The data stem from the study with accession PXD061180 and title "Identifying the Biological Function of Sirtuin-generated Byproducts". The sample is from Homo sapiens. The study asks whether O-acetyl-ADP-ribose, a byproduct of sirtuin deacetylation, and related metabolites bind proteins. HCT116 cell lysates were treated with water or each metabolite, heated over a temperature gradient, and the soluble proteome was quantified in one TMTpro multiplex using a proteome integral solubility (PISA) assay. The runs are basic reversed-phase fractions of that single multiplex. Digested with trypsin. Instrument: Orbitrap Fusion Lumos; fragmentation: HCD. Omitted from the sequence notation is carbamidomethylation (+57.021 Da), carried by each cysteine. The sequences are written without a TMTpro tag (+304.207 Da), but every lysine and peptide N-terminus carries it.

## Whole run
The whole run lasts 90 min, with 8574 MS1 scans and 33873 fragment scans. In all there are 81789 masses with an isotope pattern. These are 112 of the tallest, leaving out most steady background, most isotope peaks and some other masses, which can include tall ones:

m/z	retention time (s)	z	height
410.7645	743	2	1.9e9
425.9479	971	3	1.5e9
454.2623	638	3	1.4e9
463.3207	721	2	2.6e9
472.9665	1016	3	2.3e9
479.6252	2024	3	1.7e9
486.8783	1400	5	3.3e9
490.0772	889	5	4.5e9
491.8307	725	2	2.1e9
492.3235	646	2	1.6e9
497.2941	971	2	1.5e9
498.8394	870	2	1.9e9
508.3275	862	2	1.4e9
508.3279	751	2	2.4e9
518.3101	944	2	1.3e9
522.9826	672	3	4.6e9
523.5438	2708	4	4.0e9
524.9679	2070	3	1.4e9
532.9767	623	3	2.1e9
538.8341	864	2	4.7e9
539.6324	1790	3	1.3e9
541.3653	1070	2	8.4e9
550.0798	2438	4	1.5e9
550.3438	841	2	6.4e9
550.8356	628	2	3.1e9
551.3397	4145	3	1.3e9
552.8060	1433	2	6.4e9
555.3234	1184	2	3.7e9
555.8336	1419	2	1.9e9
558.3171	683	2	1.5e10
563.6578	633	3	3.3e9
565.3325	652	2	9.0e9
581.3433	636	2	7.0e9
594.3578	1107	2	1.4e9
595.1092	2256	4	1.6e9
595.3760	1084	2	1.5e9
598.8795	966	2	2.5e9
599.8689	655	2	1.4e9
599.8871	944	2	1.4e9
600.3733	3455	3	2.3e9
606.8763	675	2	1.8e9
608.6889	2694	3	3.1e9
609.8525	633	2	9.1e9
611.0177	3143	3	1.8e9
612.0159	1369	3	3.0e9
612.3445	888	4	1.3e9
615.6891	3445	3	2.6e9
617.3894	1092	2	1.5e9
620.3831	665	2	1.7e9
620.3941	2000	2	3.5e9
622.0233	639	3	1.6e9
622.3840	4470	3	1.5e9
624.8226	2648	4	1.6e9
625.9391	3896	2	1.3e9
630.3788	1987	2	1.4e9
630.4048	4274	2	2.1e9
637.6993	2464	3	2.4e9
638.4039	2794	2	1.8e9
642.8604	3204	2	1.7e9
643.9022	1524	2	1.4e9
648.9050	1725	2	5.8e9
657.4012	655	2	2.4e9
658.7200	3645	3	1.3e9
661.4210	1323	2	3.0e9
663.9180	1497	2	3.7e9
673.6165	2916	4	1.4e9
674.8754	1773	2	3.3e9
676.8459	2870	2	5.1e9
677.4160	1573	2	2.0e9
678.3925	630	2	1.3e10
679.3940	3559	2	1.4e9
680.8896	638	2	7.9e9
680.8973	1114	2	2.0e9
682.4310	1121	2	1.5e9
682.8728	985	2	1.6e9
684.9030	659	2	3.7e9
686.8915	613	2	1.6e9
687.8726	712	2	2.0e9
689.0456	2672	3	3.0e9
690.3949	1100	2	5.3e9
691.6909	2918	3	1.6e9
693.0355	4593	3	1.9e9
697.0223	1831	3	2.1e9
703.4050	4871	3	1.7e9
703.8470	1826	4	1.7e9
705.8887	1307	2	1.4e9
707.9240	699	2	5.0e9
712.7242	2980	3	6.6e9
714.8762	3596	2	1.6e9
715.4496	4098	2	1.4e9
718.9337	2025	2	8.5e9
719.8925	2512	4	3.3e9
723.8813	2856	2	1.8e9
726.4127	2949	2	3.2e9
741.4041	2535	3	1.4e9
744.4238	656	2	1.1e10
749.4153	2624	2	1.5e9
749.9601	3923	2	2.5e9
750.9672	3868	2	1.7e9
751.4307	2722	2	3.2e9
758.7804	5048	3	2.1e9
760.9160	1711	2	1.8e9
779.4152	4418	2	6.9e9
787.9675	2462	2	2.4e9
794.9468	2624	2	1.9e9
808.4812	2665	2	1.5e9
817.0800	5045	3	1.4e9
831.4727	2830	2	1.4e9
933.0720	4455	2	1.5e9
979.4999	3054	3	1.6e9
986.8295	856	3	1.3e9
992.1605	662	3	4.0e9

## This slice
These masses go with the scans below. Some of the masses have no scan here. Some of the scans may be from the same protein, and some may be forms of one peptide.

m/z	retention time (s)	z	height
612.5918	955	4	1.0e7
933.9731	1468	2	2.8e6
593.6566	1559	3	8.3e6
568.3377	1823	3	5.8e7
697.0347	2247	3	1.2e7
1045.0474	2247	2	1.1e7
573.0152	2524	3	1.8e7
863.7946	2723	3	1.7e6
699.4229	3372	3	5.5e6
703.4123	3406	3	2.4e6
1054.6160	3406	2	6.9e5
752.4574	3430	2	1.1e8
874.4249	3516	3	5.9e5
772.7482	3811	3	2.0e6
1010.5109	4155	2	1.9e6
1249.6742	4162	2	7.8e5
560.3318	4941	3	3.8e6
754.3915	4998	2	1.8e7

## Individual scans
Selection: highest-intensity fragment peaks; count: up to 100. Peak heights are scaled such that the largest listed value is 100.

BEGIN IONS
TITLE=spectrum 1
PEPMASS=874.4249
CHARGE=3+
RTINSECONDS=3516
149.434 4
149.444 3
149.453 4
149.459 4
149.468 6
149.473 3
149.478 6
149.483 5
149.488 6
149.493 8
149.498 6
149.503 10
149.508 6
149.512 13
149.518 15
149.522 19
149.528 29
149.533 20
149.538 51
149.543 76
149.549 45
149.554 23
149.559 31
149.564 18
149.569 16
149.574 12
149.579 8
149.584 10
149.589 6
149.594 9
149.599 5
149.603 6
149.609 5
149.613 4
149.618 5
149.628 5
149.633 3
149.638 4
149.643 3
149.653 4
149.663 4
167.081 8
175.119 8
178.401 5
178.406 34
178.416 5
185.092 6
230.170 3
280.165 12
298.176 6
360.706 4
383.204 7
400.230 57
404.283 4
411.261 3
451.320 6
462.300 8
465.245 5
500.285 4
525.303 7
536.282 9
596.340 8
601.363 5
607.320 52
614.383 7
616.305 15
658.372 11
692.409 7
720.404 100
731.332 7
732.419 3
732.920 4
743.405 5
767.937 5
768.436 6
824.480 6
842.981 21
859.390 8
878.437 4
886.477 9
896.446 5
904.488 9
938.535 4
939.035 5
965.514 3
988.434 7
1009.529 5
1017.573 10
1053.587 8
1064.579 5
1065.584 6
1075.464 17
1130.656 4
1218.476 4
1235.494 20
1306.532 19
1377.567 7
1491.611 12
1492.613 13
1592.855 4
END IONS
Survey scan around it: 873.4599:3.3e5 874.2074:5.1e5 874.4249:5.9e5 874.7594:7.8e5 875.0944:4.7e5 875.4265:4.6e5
Peptide: CAAIPSLLNAACSEQDSEPGAR
Estimated confidence: secure
Protein: Mediator of RNA polymerase II transcription subunit 12 (MED12, Q93074)
Fragment ions: 175.119 [y1], 280.165 [int IPS-H2O], 298.176 [int IPS], 383.204 [y4-NH3], 400.230 [y4], 411.261 [int IPSL], 465.245 [b1], 525.303 [int PSLLN], 536.282 [b2], 596.340 [int PSLLNA], 607.320 [b3], 616.305 [y6], 692.409 [a4], 720.404 [b4], 731.332 [y7], 859.390 [y8], 886.477 [b6-H2O], 904.488 [b6], 988.434 [y9], 1017.573 [b7], 1075.464 [y10], 1130.656 [b8], 1218.476 [y11-NH3], 1235.494 [y11], 1306.532 [y12], 1377.567 [y13], 1491.611 [y14], 1492.613 [y14 iso1]

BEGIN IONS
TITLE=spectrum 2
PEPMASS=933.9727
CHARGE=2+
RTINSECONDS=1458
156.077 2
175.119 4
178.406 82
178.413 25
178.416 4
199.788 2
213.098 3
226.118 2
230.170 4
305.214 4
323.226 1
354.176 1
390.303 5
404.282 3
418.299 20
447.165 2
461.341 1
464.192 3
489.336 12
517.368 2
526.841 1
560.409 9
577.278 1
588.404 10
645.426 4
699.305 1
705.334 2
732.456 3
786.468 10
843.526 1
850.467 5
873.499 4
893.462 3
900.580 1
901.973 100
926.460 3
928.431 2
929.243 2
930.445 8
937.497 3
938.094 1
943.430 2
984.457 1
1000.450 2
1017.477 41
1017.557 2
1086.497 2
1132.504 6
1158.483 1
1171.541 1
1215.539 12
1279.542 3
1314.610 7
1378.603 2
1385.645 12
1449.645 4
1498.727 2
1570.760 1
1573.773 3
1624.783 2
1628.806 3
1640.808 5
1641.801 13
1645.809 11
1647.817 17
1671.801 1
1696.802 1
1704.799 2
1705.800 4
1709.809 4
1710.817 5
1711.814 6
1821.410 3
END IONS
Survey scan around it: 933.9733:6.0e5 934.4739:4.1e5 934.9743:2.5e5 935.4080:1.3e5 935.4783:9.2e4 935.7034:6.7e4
Peptide: LAVM(+15.99)DSPQQICER
Estimated confidence: secure
Protein: 26S proteasome non-ATPase regulatory subunit 5 (PSMD5, Q16401)
Fragment ions: 175.119 [y1], 305.214 [tag ion], 354.176 [int PQQ], 390.303 [a1], 418.299 [b1], 447.165 [y3-NH3], 461.341 [a2], 464.192 [y3], 489.336 [b2], 560.409 [a3], 577.278 [y4], 588.404 [b3], 705.334 [y5], 786.468 [b5-CH4SO], 850.467 [b5], 873.499 [b6-CH4SO], 901.973 [parent-CH4SO++], 930.445 [y7], 937.497 [b6], 1000.450 [y8-NH3], 1017.477 [y8], 1132.504 [y9], 1215.539 [y10-CH4SO], 1279.542 [y10], 1314.610 [y11-CH4SO], 1378.603 [y11], 1385.645 [y12-CH4SO], 1449.645 [y12]

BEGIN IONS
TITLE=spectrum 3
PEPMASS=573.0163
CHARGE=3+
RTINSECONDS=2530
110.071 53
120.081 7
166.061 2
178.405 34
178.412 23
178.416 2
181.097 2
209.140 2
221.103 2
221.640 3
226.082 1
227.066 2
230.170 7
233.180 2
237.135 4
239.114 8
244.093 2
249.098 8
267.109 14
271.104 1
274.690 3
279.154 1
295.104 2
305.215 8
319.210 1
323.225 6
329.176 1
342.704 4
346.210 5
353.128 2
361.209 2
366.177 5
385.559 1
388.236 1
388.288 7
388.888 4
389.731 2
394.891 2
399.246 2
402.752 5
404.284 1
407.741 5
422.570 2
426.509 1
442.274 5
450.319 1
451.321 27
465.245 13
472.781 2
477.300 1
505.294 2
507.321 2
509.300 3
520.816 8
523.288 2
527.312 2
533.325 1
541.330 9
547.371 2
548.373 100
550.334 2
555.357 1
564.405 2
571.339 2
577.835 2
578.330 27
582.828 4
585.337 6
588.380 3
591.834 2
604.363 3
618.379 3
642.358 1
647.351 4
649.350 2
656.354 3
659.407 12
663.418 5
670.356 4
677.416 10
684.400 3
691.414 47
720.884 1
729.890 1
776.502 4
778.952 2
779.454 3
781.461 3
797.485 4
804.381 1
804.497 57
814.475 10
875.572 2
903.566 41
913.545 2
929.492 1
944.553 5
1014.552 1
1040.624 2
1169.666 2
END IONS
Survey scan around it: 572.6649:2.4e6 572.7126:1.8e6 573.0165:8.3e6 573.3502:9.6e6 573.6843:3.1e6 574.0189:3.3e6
Peptide: CLLLVHEPK
Estimated confidence: secure
Protein: Kinesin-like protein KIF2C (KIF2C, Q99661)
Fragment ions: 110.071 [Imm-H], 209.140 [int VH-CO], 237.135 [int VH], 239.114 [int HE-CO], 249.098 [int HE-H2O], 267.109 [int HE], 274.690 [y2++], 305.215 [tag ion], 366.177 [int VHE], 407.741 [y4++], 451.321 [y1], 465.245 [b1], 520.816 [b6++], 548.373 [y2], 550.334 [a2], 578.330 [b2], 585.337 [b7++], 659.407 [y3-H2O], 663.418 [a3], 677.416 [y3], 691.414 [b3], 776.502 [a4], 804.497 [b4], 814.475 [y4], 875.572 [a5], 903.566 [b5], 913.545 [y5], 1040.624 [b6], 1169.666 [b7]

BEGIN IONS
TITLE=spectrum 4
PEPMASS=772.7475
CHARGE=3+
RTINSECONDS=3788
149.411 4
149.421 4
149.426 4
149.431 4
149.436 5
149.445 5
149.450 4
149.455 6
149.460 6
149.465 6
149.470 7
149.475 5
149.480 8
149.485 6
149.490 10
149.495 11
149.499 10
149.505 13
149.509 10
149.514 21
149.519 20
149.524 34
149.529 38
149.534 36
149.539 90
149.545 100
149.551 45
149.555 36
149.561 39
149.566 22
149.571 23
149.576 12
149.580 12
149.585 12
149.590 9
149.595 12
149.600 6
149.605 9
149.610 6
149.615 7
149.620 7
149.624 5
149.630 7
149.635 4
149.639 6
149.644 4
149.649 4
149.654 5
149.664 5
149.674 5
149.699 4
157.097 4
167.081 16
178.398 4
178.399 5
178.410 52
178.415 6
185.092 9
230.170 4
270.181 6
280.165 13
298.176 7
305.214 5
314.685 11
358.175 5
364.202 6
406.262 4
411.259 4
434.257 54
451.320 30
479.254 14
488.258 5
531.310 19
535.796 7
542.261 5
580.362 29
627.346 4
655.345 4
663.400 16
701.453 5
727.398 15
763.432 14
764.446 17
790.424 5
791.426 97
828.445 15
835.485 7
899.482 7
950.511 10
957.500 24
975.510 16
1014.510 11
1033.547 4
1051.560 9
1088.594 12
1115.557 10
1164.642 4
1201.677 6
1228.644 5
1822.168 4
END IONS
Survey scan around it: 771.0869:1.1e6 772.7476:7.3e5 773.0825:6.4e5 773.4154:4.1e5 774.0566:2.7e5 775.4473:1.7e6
Peptide: EPPYPSILTDATM(+15.99)EK
Estimated confidence: secure
Protein: Pleckstrin homology domain-containing family M member 2 (PLEKHM2, Q8IWE5)
Fragment ions: 280.165 [int PSI-H2O], 298.176 [int PSI], 305.214 [tag ion], 358.175 [int PPY], 364.202 [y3++], 406.262 [a1], 411.259 [int PSIL], 434.257 [b1], 451.320 [y1], 531.310 [b2], 542.261 [int PPYPS], 580.362 [y2], 655.345 [int PPYPSI], 663.400 [y3-CH4SO], 727.398 [y3], 763.432 [a4], 764.446 [y4-CH4SO], 791.426 [b4], 828.445 [y4], 835.485 [y5-CH4SO], 899.482 [y5], 950.511 [y6-CH4SO], 957.500 [b6-H2O], 975.510 [b6], 1014.510 [y6], 1051.560 [y7-CH4SO], 1088.594 [b7], 1115.557 [y7], 1164.642 [y8-CH4SO], 1201.677 [b8], 1228.644 [y8]

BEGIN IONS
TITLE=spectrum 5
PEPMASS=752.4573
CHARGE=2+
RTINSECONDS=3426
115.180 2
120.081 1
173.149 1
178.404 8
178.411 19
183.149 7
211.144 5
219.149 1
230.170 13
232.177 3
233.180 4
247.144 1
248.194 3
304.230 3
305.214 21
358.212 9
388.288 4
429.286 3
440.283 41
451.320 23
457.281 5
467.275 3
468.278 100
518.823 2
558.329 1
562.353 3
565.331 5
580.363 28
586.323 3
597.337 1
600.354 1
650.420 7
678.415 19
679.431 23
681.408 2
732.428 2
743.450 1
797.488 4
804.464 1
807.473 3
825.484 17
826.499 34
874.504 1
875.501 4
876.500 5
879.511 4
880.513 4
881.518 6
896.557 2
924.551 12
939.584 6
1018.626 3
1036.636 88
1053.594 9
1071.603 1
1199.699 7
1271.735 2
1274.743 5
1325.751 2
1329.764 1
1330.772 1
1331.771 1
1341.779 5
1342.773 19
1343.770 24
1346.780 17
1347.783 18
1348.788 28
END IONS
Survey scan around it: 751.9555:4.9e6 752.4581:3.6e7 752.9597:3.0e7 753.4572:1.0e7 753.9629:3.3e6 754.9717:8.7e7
Peptide: YPIFVEK
Estimated confidence: secure
Protein: 26S proteasome non-ATPase regulatory subunit 5 (PSMD5, Q16401)
Fragment ions: 120.081 [Imm-F], 183.149 [int PI-CO], 211.144 [int PI], 219.149 [int FV-CO], 247.144 [int FV], 305.214 [tag ion], 358.212 [int PIF], 440.283 [a1], 451.320 [y1], 457.281 [int PIFV], 468.278 [b1], 518.823 [y6++], 562.353 [y2-H2O], 565.331 [b2], 580.363 [y2], 586.323 [int PIFVE], 650.420 [a3], 678.415 [b3], 679.431 [y3], 743.450 [parent-H2O++], 797.488 [a4], 807.473 [b4-H2O], 825.484 [b4], 826.499 [y4], 896.557 [a5], 924.551 [b5], 939.584 [y5], 1018.626 [y6-H2O], 1036.636 [y6], 1053.594 [b6]

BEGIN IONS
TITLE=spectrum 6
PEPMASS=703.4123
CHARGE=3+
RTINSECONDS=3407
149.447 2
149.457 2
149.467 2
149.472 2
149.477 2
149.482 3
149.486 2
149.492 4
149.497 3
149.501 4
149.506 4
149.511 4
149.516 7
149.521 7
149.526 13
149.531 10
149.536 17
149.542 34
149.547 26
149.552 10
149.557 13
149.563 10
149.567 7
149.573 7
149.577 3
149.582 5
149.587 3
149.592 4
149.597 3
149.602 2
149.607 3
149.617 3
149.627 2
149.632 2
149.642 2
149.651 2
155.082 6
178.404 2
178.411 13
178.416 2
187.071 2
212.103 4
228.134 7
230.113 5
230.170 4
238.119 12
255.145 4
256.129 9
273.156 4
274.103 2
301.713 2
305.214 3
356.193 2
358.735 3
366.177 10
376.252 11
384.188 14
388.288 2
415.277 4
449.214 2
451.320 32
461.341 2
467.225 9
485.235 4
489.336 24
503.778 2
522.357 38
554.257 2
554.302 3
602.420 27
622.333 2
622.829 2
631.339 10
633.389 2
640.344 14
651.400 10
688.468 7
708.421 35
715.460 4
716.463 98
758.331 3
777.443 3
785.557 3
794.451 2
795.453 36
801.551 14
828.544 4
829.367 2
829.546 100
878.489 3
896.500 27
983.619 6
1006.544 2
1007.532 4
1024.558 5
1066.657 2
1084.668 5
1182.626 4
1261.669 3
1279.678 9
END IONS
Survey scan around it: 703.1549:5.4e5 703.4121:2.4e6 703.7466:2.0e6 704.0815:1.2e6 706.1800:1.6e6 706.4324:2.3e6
Peptide: ALLNLPGTQTSGEAK
Estimated confidence: secure
Protein: Target of EGR1 protein 1 (TOE1, Q96GM8)
Fragment ions: 155.082 [int PG], 187.071 [int GE], 212.103 [int TQ-H2O], 228.134 [int LN], 230.113 [int TQ], 238.119 [int PGT-H2O], 256.129 [int PGT], 274.103 [int SGE], 305.214 [tag ion], 376.252 [b1], 384.188 [int PGTQ], 451.320 [y1], 461.341 [a2], 485.235 [int PGTQT], 489.336 [b2], 503.778 [y7-H2O++], 522.357 [y2], 554.302 [y8-H2O++], 602.420 [b3], 631.339 [y10-H2O++], 633.389 [y3-H2O], 640.344 [y10++], 651.400 [y3], 688.468 [a4], 708.421 [y4], 716.463 [b4], 777.443 [y5-H2O], 795.453 [y5], 801.551 [a5], 829.546 [b5], 878.489 [y6-H2O], 896.500 [y6], 983.619 [b7], 1006.544 [y7-H2O], 1007.532 [y7-NH3], 1024.558 [y7], 1066.657 [b8-H2O], 1084.668 [b8], 1182.626 [y9], 1261.669 [y10-H2O], 1279.678 [y10]

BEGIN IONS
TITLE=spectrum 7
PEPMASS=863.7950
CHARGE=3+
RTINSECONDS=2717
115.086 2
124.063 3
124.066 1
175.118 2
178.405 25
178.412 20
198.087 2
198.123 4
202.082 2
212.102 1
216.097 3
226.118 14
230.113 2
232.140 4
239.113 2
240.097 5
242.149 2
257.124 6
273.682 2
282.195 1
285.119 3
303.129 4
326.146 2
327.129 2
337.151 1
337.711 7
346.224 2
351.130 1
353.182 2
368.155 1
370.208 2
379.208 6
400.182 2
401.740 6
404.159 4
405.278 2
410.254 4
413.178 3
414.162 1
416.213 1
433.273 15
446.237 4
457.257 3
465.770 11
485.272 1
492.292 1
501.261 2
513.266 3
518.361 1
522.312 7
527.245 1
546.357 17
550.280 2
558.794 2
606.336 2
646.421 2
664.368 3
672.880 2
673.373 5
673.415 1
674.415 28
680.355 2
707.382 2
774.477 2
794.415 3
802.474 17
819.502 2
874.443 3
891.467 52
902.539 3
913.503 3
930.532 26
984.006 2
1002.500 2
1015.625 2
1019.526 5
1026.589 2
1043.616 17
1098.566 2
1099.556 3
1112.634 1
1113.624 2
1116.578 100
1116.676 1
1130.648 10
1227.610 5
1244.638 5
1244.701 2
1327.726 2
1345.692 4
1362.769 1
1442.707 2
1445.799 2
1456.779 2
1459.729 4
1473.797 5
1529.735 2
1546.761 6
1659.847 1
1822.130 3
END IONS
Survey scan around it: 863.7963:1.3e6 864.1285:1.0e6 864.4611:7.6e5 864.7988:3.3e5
Peptide: QLQQQLSNTQPQPSTNIFGR
Estimated confidence: secure
Protein: Mediator of RNA polymerase II transcription subunit 12 (MED12, Q93074)
Fragment ions: 175.118 [y1], 198.087 [int NT-H2O], 198.123 [int QP-CO], 202.082 [int SN], 212.102 [int TQ-H2O], 216.097 [int NT], 226.118 [int QP], 230.113 [int TQ], 232.140 [y2], 242.149 [int LQ], 257.124 [int QQ], 285.119 [int SNT-H2O], 303.129 [int SNT], 370.208 [int LQQ], 379.208 [y3], 400.182 [int PSTN], 405.278 [a1], 416.213 [int LSNT], 433.273 [b1], 446.237 [y8++], 492.292 [y4], 501.261 [y9-H2O++], 513.266 [int PSTNI], 518.361 [a2], 546.357 [b2], 550.280 [y10-NH3++], 558.794 [y10++], 606.336 [y5], 646.421 [a3], 674.415 [b3], 707.382 [y6], 774.477 [a4], 794.415 [y7], 802.474 [b4], 874.443 [y8-NH3], 891.467 [y8], 902.539 [a5], 913.503 [b5-NH3], 930.532 [b5], 1002.500 [y9-NH3], 1015.625 [a6], 1019.526 [y9], 1026.589 [b6-NH3], 1043.616 [b6], 1098.566 [y10-H2O], 1099.556 [y10-NH3], 1112.634 [b7-H2O], 1113.624 [b7-NH3], 1116.578 [y10], 1130.648 [b7], 1227.610 [y11-NH3], 1244.638 [y11], 1244.701 [b8], 1327.726 [b9-H2O], 1345.692 [y12], 1442.707 [y13-NH3], 1445.799 [a10], 1456.779 [b10-NH3], 1459.729 [y13], 1473.797 [b10], 1529.735 [y14-NH3], 1546.761 [y14], 1659.847 [y15]

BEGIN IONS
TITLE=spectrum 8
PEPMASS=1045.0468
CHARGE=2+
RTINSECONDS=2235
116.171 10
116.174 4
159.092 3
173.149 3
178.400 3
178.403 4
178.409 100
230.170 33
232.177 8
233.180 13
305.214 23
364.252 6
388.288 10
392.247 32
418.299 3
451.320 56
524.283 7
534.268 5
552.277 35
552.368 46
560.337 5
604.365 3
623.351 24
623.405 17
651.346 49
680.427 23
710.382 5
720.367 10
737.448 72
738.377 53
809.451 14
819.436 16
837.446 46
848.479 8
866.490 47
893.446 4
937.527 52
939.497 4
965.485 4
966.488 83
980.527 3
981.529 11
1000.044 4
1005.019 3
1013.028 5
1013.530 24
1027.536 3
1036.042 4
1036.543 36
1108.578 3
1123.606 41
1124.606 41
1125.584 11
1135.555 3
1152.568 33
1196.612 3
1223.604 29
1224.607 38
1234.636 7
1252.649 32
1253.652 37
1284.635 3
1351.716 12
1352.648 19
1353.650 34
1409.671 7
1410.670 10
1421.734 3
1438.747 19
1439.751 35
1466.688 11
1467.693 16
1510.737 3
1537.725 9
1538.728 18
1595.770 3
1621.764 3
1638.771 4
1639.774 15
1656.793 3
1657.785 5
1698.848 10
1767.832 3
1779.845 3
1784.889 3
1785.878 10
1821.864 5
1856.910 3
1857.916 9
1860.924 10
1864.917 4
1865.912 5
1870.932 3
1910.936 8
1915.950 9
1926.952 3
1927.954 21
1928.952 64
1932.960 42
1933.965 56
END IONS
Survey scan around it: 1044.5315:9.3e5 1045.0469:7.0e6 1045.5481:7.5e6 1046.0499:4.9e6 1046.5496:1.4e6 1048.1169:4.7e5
Peptide: SCVSVEWAEGGATK
Estimated confidence: secure
Protein: Kinesin-like protein KIF2C (KIF2C, Q99661)
Fragment ions: 159.092 [Imm-W], 305.214 [tag ion], 364.252 [a1], 392.247 [b1], 451.320 [y1], 524.283 [a2], 534.268 [b2-H2O], 552.277 [b2], 552.368 [y2], 623.351 [a3], 623.405 [y3], 651.346 [b3], 680.427 [y4], 710.382 [a4], 720.367 [b4-H2O], 737.448 [y5], 738.377 [b4], 809.451 [a5], 819.436 [b5-H2O], 837.446 [b5], 848.479 [y6-H2O], 866.490 [y6], 937.527 [y7], 966.488 [b6], 1036.042 [parent-H2O++], 1036.543 [parent-NH3++], 1123.606 [y8], 1124.606 [y8 iso1], 1152.568 [b7], 1223.604 [b8], 1224.607 [b8 iso1], 1234.636 [y9-H2O], 1252.649 [y9], 1253.652 [y9 iso1], 1351.716 [y10], 1352.648 [b9], 1409.671 [b10], 1410.670 [b10 iso1], 1421.734 [y11-NH3], 1438.747 [y11], 1466.688 [b11], 1467.693 [b11 iso1], 1537.725 [b12], 1638.771 [b13]

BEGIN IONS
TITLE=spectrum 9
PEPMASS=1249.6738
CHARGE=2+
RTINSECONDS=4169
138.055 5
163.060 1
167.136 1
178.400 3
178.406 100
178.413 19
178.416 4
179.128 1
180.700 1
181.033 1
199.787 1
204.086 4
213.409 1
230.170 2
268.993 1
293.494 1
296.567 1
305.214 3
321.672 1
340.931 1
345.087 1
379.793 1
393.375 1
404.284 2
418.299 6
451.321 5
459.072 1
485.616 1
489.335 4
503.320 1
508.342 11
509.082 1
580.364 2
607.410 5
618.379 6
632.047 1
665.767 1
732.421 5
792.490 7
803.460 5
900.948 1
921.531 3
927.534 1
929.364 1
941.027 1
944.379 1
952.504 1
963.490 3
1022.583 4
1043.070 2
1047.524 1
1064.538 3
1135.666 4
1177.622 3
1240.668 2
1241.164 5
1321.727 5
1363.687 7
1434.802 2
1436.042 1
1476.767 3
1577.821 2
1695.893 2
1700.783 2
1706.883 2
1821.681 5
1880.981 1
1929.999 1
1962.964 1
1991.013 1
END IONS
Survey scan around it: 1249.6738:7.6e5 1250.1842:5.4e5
Peptide: LAENACTLADLTEGQVGK
Estimated confidence: secure
Protein: DNA-directed RNA polymerase III subunit RPC4 (POLR3D, P05423)
Fragment ions: 305.214 [tag ion], 418.299 [b1], 451.321 [y1], 489.335 [b2], 508.342 [y2], 607.410 [y3], 618.379 [b3], 732.421 [b4], 792.490 [y5], 803.460 [b5], 921.531 [y6], 963.490 [b6], 1022.583 [y7], 1064.538 [b7], 1135.666 [y8], 1177.622 [b8], 1240.668 [parent-H2O++], 1241.164 [parent-NH3++], 1321.727 [y10], 1363.687 [b10], 1434.802 [y11], 1476.767 [b11], 1577.821 [b12], 1695.893 [y13], 1880.981 [y15], 1991.013 [b16]

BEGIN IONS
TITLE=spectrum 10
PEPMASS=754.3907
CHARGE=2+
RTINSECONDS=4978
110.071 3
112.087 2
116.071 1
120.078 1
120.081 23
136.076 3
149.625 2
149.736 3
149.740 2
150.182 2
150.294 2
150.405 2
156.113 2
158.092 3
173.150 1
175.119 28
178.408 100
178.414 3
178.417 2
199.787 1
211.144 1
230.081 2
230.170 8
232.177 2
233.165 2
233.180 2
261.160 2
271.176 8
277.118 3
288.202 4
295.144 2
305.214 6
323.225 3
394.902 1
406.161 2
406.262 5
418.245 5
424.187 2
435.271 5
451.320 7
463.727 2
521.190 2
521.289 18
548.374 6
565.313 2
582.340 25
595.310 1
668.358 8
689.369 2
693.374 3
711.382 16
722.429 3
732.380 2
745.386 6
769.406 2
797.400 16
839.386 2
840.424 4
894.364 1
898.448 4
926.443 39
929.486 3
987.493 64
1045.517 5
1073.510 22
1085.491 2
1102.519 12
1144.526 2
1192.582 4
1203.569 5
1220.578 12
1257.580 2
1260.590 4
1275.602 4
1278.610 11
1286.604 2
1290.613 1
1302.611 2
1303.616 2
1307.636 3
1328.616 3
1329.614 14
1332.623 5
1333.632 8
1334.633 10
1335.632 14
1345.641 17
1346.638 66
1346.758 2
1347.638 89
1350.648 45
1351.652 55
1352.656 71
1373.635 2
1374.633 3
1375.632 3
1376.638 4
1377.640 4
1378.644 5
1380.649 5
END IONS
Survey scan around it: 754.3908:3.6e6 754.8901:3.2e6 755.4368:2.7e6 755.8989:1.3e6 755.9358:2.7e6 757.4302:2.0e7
Peptide: TDFEEFFLR
Estimated confidence: secure
Protein: Ubiquinol-cytochrome c reductase complex assembly factor 1 (UQCC1, Q9NVA1)
Fragment ions: 112.087 [Imm-R-NH3], 120.081 [Imm-F], 158.092 [y1-NH3], 175.119 [y1], 271.176 [y2-NH3], 288.202 [y2], 305.214 [tag ion], 406.161 [int FEE], 406.262 [b1], 418.245 [y3-NH3], 424.187 [int EFF], 435.271 [y3], 521.190 [int DFEE], 521.289 [b2], 565.313 [y4-NH3], 582.340 [y4], 668.358 [b3], 693.374 [y5-H2O], 711.382 [y5], 745.386 [parent-H2O++], 769.406 [a4], 797.400 [b4], 840.424 [y6], 898.448 [a5], 926.443 [b5], 987.493 [y7], 1045.517 [a6], 1073.510 [b6], 1085.491 [y8-NH3], 1102.519 [y8], 1192.582 [a7], 1220.578 [b7]

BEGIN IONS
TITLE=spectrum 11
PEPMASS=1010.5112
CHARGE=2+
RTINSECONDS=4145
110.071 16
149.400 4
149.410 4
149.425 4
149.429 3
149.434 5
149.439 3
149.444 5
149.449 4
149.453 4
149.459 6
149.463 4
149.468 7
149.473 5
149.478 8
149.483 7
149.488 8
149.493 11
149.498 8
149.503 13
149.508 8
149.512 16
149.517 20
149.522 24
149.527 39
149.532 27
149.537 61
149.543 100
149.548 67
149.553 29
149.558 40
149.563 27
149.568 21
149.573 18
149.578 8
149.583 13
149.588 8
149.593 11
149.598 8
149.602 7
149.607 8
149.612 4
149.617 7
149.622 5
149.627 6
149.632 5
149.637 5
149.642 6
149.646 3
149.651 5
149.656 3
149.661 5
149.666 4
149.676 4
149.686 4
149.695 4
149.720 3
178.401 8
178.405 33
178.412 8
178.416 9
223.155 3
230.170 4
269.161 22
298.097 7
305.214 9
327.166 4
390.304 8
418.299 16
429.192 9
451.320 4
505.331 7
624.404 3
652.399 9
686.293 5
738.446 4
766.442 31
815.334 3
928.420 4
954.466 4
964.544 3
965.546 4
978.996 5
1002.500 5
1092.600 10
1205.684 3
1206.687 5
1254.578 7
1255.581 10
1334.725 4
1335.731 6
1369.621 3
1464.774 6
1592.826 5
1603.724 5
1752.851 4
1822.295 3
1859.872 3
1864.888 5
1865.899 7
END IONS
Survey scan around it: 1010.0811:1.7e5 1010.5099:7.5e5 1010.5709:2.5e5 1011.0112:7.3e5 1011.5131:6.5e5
Peptide: LSFNPTQLEEQCHI
Estimated confidence: probable
Protein: Beta-lactoglobulin (LGB, P02754, Bos taurus), a common contaminant
Fragment ions: 110.071 [Imm-H], 269.161 [y2], 305.214 [tag ion], 390.304 [a1], 418.299 [b1], 429.192 [y3], 505.331 [b2], 624.404 [a3], 652.399 [b3], 686.293 [y5], 738.446 [a4], 766.442 [b4], 815.334 [y6], 928.420 [y7], 964.544 [b6], 965.546 [b6 iso1], 1092.600 [b7], 1205.684 [b8], 1254.578 [y10], 1255.581 [y10 iso1], 1334.725 [b9]

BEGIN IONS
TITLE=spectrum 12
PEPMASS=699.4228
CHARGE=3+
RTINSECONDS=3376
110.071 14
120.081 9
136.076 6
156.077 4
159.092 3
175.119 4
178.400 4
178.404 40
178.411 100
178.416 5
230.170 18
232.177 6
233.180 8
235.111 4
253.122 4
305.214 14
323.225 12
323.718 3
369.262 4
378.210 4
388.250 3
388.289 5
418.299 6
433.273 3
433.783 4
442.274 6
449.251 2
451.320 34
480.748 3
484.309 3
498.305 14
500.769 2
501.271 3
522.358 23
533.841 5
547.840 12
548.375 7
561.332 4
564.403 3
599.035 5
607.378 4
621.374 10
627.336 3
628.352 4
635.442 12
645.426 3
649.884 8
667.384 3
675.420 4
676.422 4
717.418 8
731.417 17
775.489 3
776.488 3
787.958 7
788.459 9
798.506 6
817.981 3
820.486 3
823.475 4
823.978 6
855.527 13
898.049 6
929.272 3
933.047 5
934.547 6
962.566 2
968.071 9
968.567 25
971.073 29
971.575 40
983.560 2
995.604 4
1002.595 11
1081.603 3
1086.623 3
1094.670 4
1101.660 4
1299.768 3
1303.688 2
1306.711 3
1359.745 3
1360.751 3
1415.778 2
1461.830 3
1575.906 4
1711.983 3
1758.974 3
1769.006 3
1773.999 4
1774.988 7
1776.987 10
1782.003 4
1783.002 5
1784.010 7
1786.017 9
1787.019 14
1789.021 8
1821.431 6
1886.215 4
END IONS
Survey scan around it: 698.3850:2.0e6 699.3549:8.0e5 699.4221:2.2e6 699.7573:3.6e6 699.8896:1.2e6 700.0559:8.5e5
Peptide: KEEVFGYLAK
Estimated confidence: secure
Protein: Mediator of RNA polymerase II transcription subunit 12 (MED12, Q93074)
Fragment ions: 120.081 [Imm-F], 136.076 [Imm-Y], 305.214 [tag ion], 369.262 [b1++], 433.783 [b2++], 451.320 [y1], 498.305 [b3++], 522.358 [y2], 547.840 [b4++], 621.374 [b5++], 635.442 [y3], 649.884 [b6++], 731.417 [b7++], 787.958 [b8++], 788.459 [b8++ iso1], 798.506 [y4], 823.475 [b9++], 823.978 [b9++ iso1], 855.527 [y5], 995.604 [b3], 1002.595 [y6], 1094.670 [b4], 1101.660 [y7], 1359.745 [y9], 1360.751 [y9 iso1], 1461.830 [b7]

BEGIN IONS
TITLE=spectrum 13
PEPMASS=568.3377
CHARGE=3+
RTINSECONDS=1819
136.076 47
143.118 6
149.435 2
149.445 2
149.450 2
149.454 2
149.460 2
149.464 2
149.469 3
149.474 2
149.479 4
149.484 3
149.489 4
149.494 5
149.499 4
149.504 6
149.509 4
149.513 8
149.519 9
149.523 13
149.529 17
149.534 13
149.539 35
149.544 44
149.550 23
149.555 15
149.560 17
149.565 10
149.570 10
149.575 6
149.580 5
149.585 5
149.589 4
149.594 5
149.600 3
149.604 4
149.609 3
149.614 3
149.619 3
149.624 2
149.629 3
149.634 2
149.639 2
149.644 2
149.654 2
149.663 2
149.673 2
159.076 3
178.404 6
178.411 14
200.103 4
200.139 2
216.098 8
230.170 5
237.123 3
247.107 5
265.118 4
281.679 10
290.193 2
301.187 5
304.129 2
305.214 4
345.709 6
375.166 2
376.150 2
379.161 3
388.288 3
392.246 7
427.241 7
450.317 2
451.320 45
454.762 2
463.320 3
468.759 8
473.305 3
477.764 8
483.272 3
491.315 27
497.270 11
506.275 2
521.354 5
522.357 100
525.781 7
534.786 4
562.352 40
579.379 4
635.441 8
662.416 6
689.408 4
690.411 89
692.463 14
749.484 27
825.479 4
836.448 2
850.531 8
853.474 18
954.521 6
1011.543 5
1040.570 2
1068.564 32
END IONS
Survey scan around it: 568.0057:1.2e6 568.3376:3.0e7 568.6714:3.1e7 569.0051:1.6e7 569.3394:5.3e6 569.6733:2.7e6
Peptide: SVAQYTGGIAK
Estimated confidence: secure
Protein: Mitochondrial-processing peptidase subunit alpha (PMPCA, Q10713)
Fragment ions: 136.076 [Imm-Y], 159.076 [int TG], 200.103 [int AQ], 216.098 [int TGG], 237.123 [int YT-CO], 247.107 [int YT-H2O], 265.118 [int YT], 305.214 [tag ion], 379.161 [int YTGG], 392.246 [b1], 451.320 [y1], 463.320 [a2], 473.305 [b2-H2O], 491.315 [b2], 522.357 [y2], 562.352 [b3], 635.441 [y3], 662.416 [a4], 690.411 [b4], 692.463 [y4], 749.484 [y5], 825.479 [a5], 836.448 [b5-NH3], 850.531 [y6], 853.474 [b5], 954.521 [b6], 1011.543 [b7], 1040.570 [a8], 1068.564 [b8]

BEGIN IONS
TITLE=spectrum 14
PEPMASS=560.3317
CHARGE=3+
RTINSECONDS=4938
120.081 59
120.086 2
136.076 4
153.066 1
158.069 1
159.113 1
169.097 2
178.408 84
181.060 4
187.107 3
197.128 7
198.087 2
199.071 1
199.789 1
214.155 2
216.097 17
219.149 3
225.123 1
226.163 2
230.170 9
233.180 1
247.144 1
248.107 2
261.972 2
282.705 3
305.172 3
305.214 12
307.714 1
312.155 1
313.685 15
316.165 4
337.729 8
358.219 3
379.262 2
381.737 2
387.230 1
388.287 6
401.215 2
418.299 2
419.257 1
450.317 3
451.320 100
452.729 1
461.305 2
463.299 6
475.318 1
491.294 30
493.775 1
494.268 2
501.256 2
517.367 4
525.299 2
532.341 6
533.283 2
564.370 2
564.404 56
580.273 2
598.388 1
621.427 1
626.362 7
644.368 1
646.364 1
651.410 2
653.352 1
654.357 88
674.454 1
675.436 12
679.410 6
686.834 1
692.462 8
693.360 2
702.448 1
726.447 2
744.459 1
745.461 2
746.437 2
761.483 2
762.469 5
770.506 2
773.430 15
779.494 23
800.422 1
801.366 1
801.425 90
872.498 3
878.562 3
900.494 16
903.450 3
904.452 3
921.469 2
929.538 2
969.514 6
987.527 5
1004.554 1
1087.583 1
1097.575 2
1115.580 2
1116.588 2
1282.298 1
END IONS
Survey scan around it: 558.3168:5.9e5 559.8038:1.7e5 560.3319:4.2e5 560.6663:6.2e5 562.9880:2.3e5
Peptide: WYFVSQLK
Estimated confidence: secure
Protein: Large ribosomal subunit protein eL20 (RPL18A, Q02543)
Fragment ions: 120.081 [Imm-F], 136.076 [Imm-Y], 159.113 [int VS-CO], 169.097 [int VS-H2O], 187.107 [int VS], 198.087 [int SQ-H2O], 216.097 [int SQ], 219.149 [int FV-CO], 226.163 [y1++], 247.144 [int FV], 282.705 [y2++], 305.214 [tag ion], 381.737 [y4-NH3++], 451.320 [y1], 463.299 [a1], 491.294 [b1], 564.404 [y2], 626.362 [a2], 654.357 [b2], 674.454 [y3-H2O], 675.436 [y3-NH3], 692.462 [y3], 761.483 [y4-H2O], 762.469 [y4-NH3], 773.430 [a3], 779.494 [y4], 801.425 [b3], 872.498 [a4], 878.562 [y5], 900.494 [b4], 969.514 [b5-H2O], 987.527 [b5], 1087.583 [a6], 1097.575 [b6-H2O], 1115.580 [b6], 1116.588 [b6 iso1]

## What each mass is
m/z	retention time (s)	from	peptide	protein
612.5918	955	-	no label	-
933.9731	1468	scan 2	LAVM(+15.99)DSPQQICER	PSMD5
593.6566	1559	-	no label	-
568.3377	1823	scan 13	SVAQYTGGIAK	PMPCA
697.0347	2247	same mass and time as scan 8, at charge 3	SCVSVEWAEGGATK	KIF2C
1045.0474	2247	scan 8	SCVSVEWAEGGATK	KIF2C
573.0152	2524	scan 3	CLLLVHEPK	KIF2C
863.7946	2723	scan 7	QLQQQLSNTQPQPSTNIFGR	MED12
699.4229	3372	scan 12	KEEVFGYLAK	MED12
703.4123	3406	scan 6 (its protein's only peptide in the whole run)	ALLNLPGTQTSGEAK	TOE1 (rests on one peptide)
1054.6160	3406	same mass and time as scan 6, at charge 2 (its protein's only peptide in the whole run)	ALLNLPGTQTSGEAK	TOE1 (rests on one peptide)
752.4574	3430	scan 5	YPIFVEK	PSMD5
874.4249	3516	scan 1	CAAIPSLLNAACSEQDSEPGAR	MED12
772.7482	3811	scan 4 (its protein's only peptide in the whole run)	EPPYPSILTDATM(+15.99)EK	PLEKHM2 (rests on one peptide)
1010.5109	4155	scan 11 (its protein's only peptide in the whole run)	LSFNPTQLEEQCHI	LGB of Bos taurus, a contaminant (rests on one peptide)
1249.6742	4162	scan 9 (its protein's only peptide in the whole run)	LAENACTLADLTEGQVGK	POLR3D (rests on one peptide)
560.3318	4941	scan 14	WYFVSQLK	RPL18A
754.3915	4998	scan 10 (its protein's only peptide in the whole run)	TDFEEFFLR	UQCC1 (rests on one peptide)

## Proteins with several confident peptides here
- Scans 1, 7 and 12: 3 peptides of Mediator of RNA polymerase II transcription subunit 12 (MED12, Q93074). These scans cover residues 139-148, 1149-1170 and 2157-2176 of its 2177 residues.
- Scans 2 and 5: 2 peptides of 26S proteasome non-ATPase regulatory subunit 5 (PSMD5, Q16401). These scans cover residues 280-299 of its 504 residues.
- Scans 3 and 8: 2 peptides of Kinesin-like protein KIF2C (KIF2C, Q99661). These scans cover residues 39-52 and 287-295 of its 725 residues.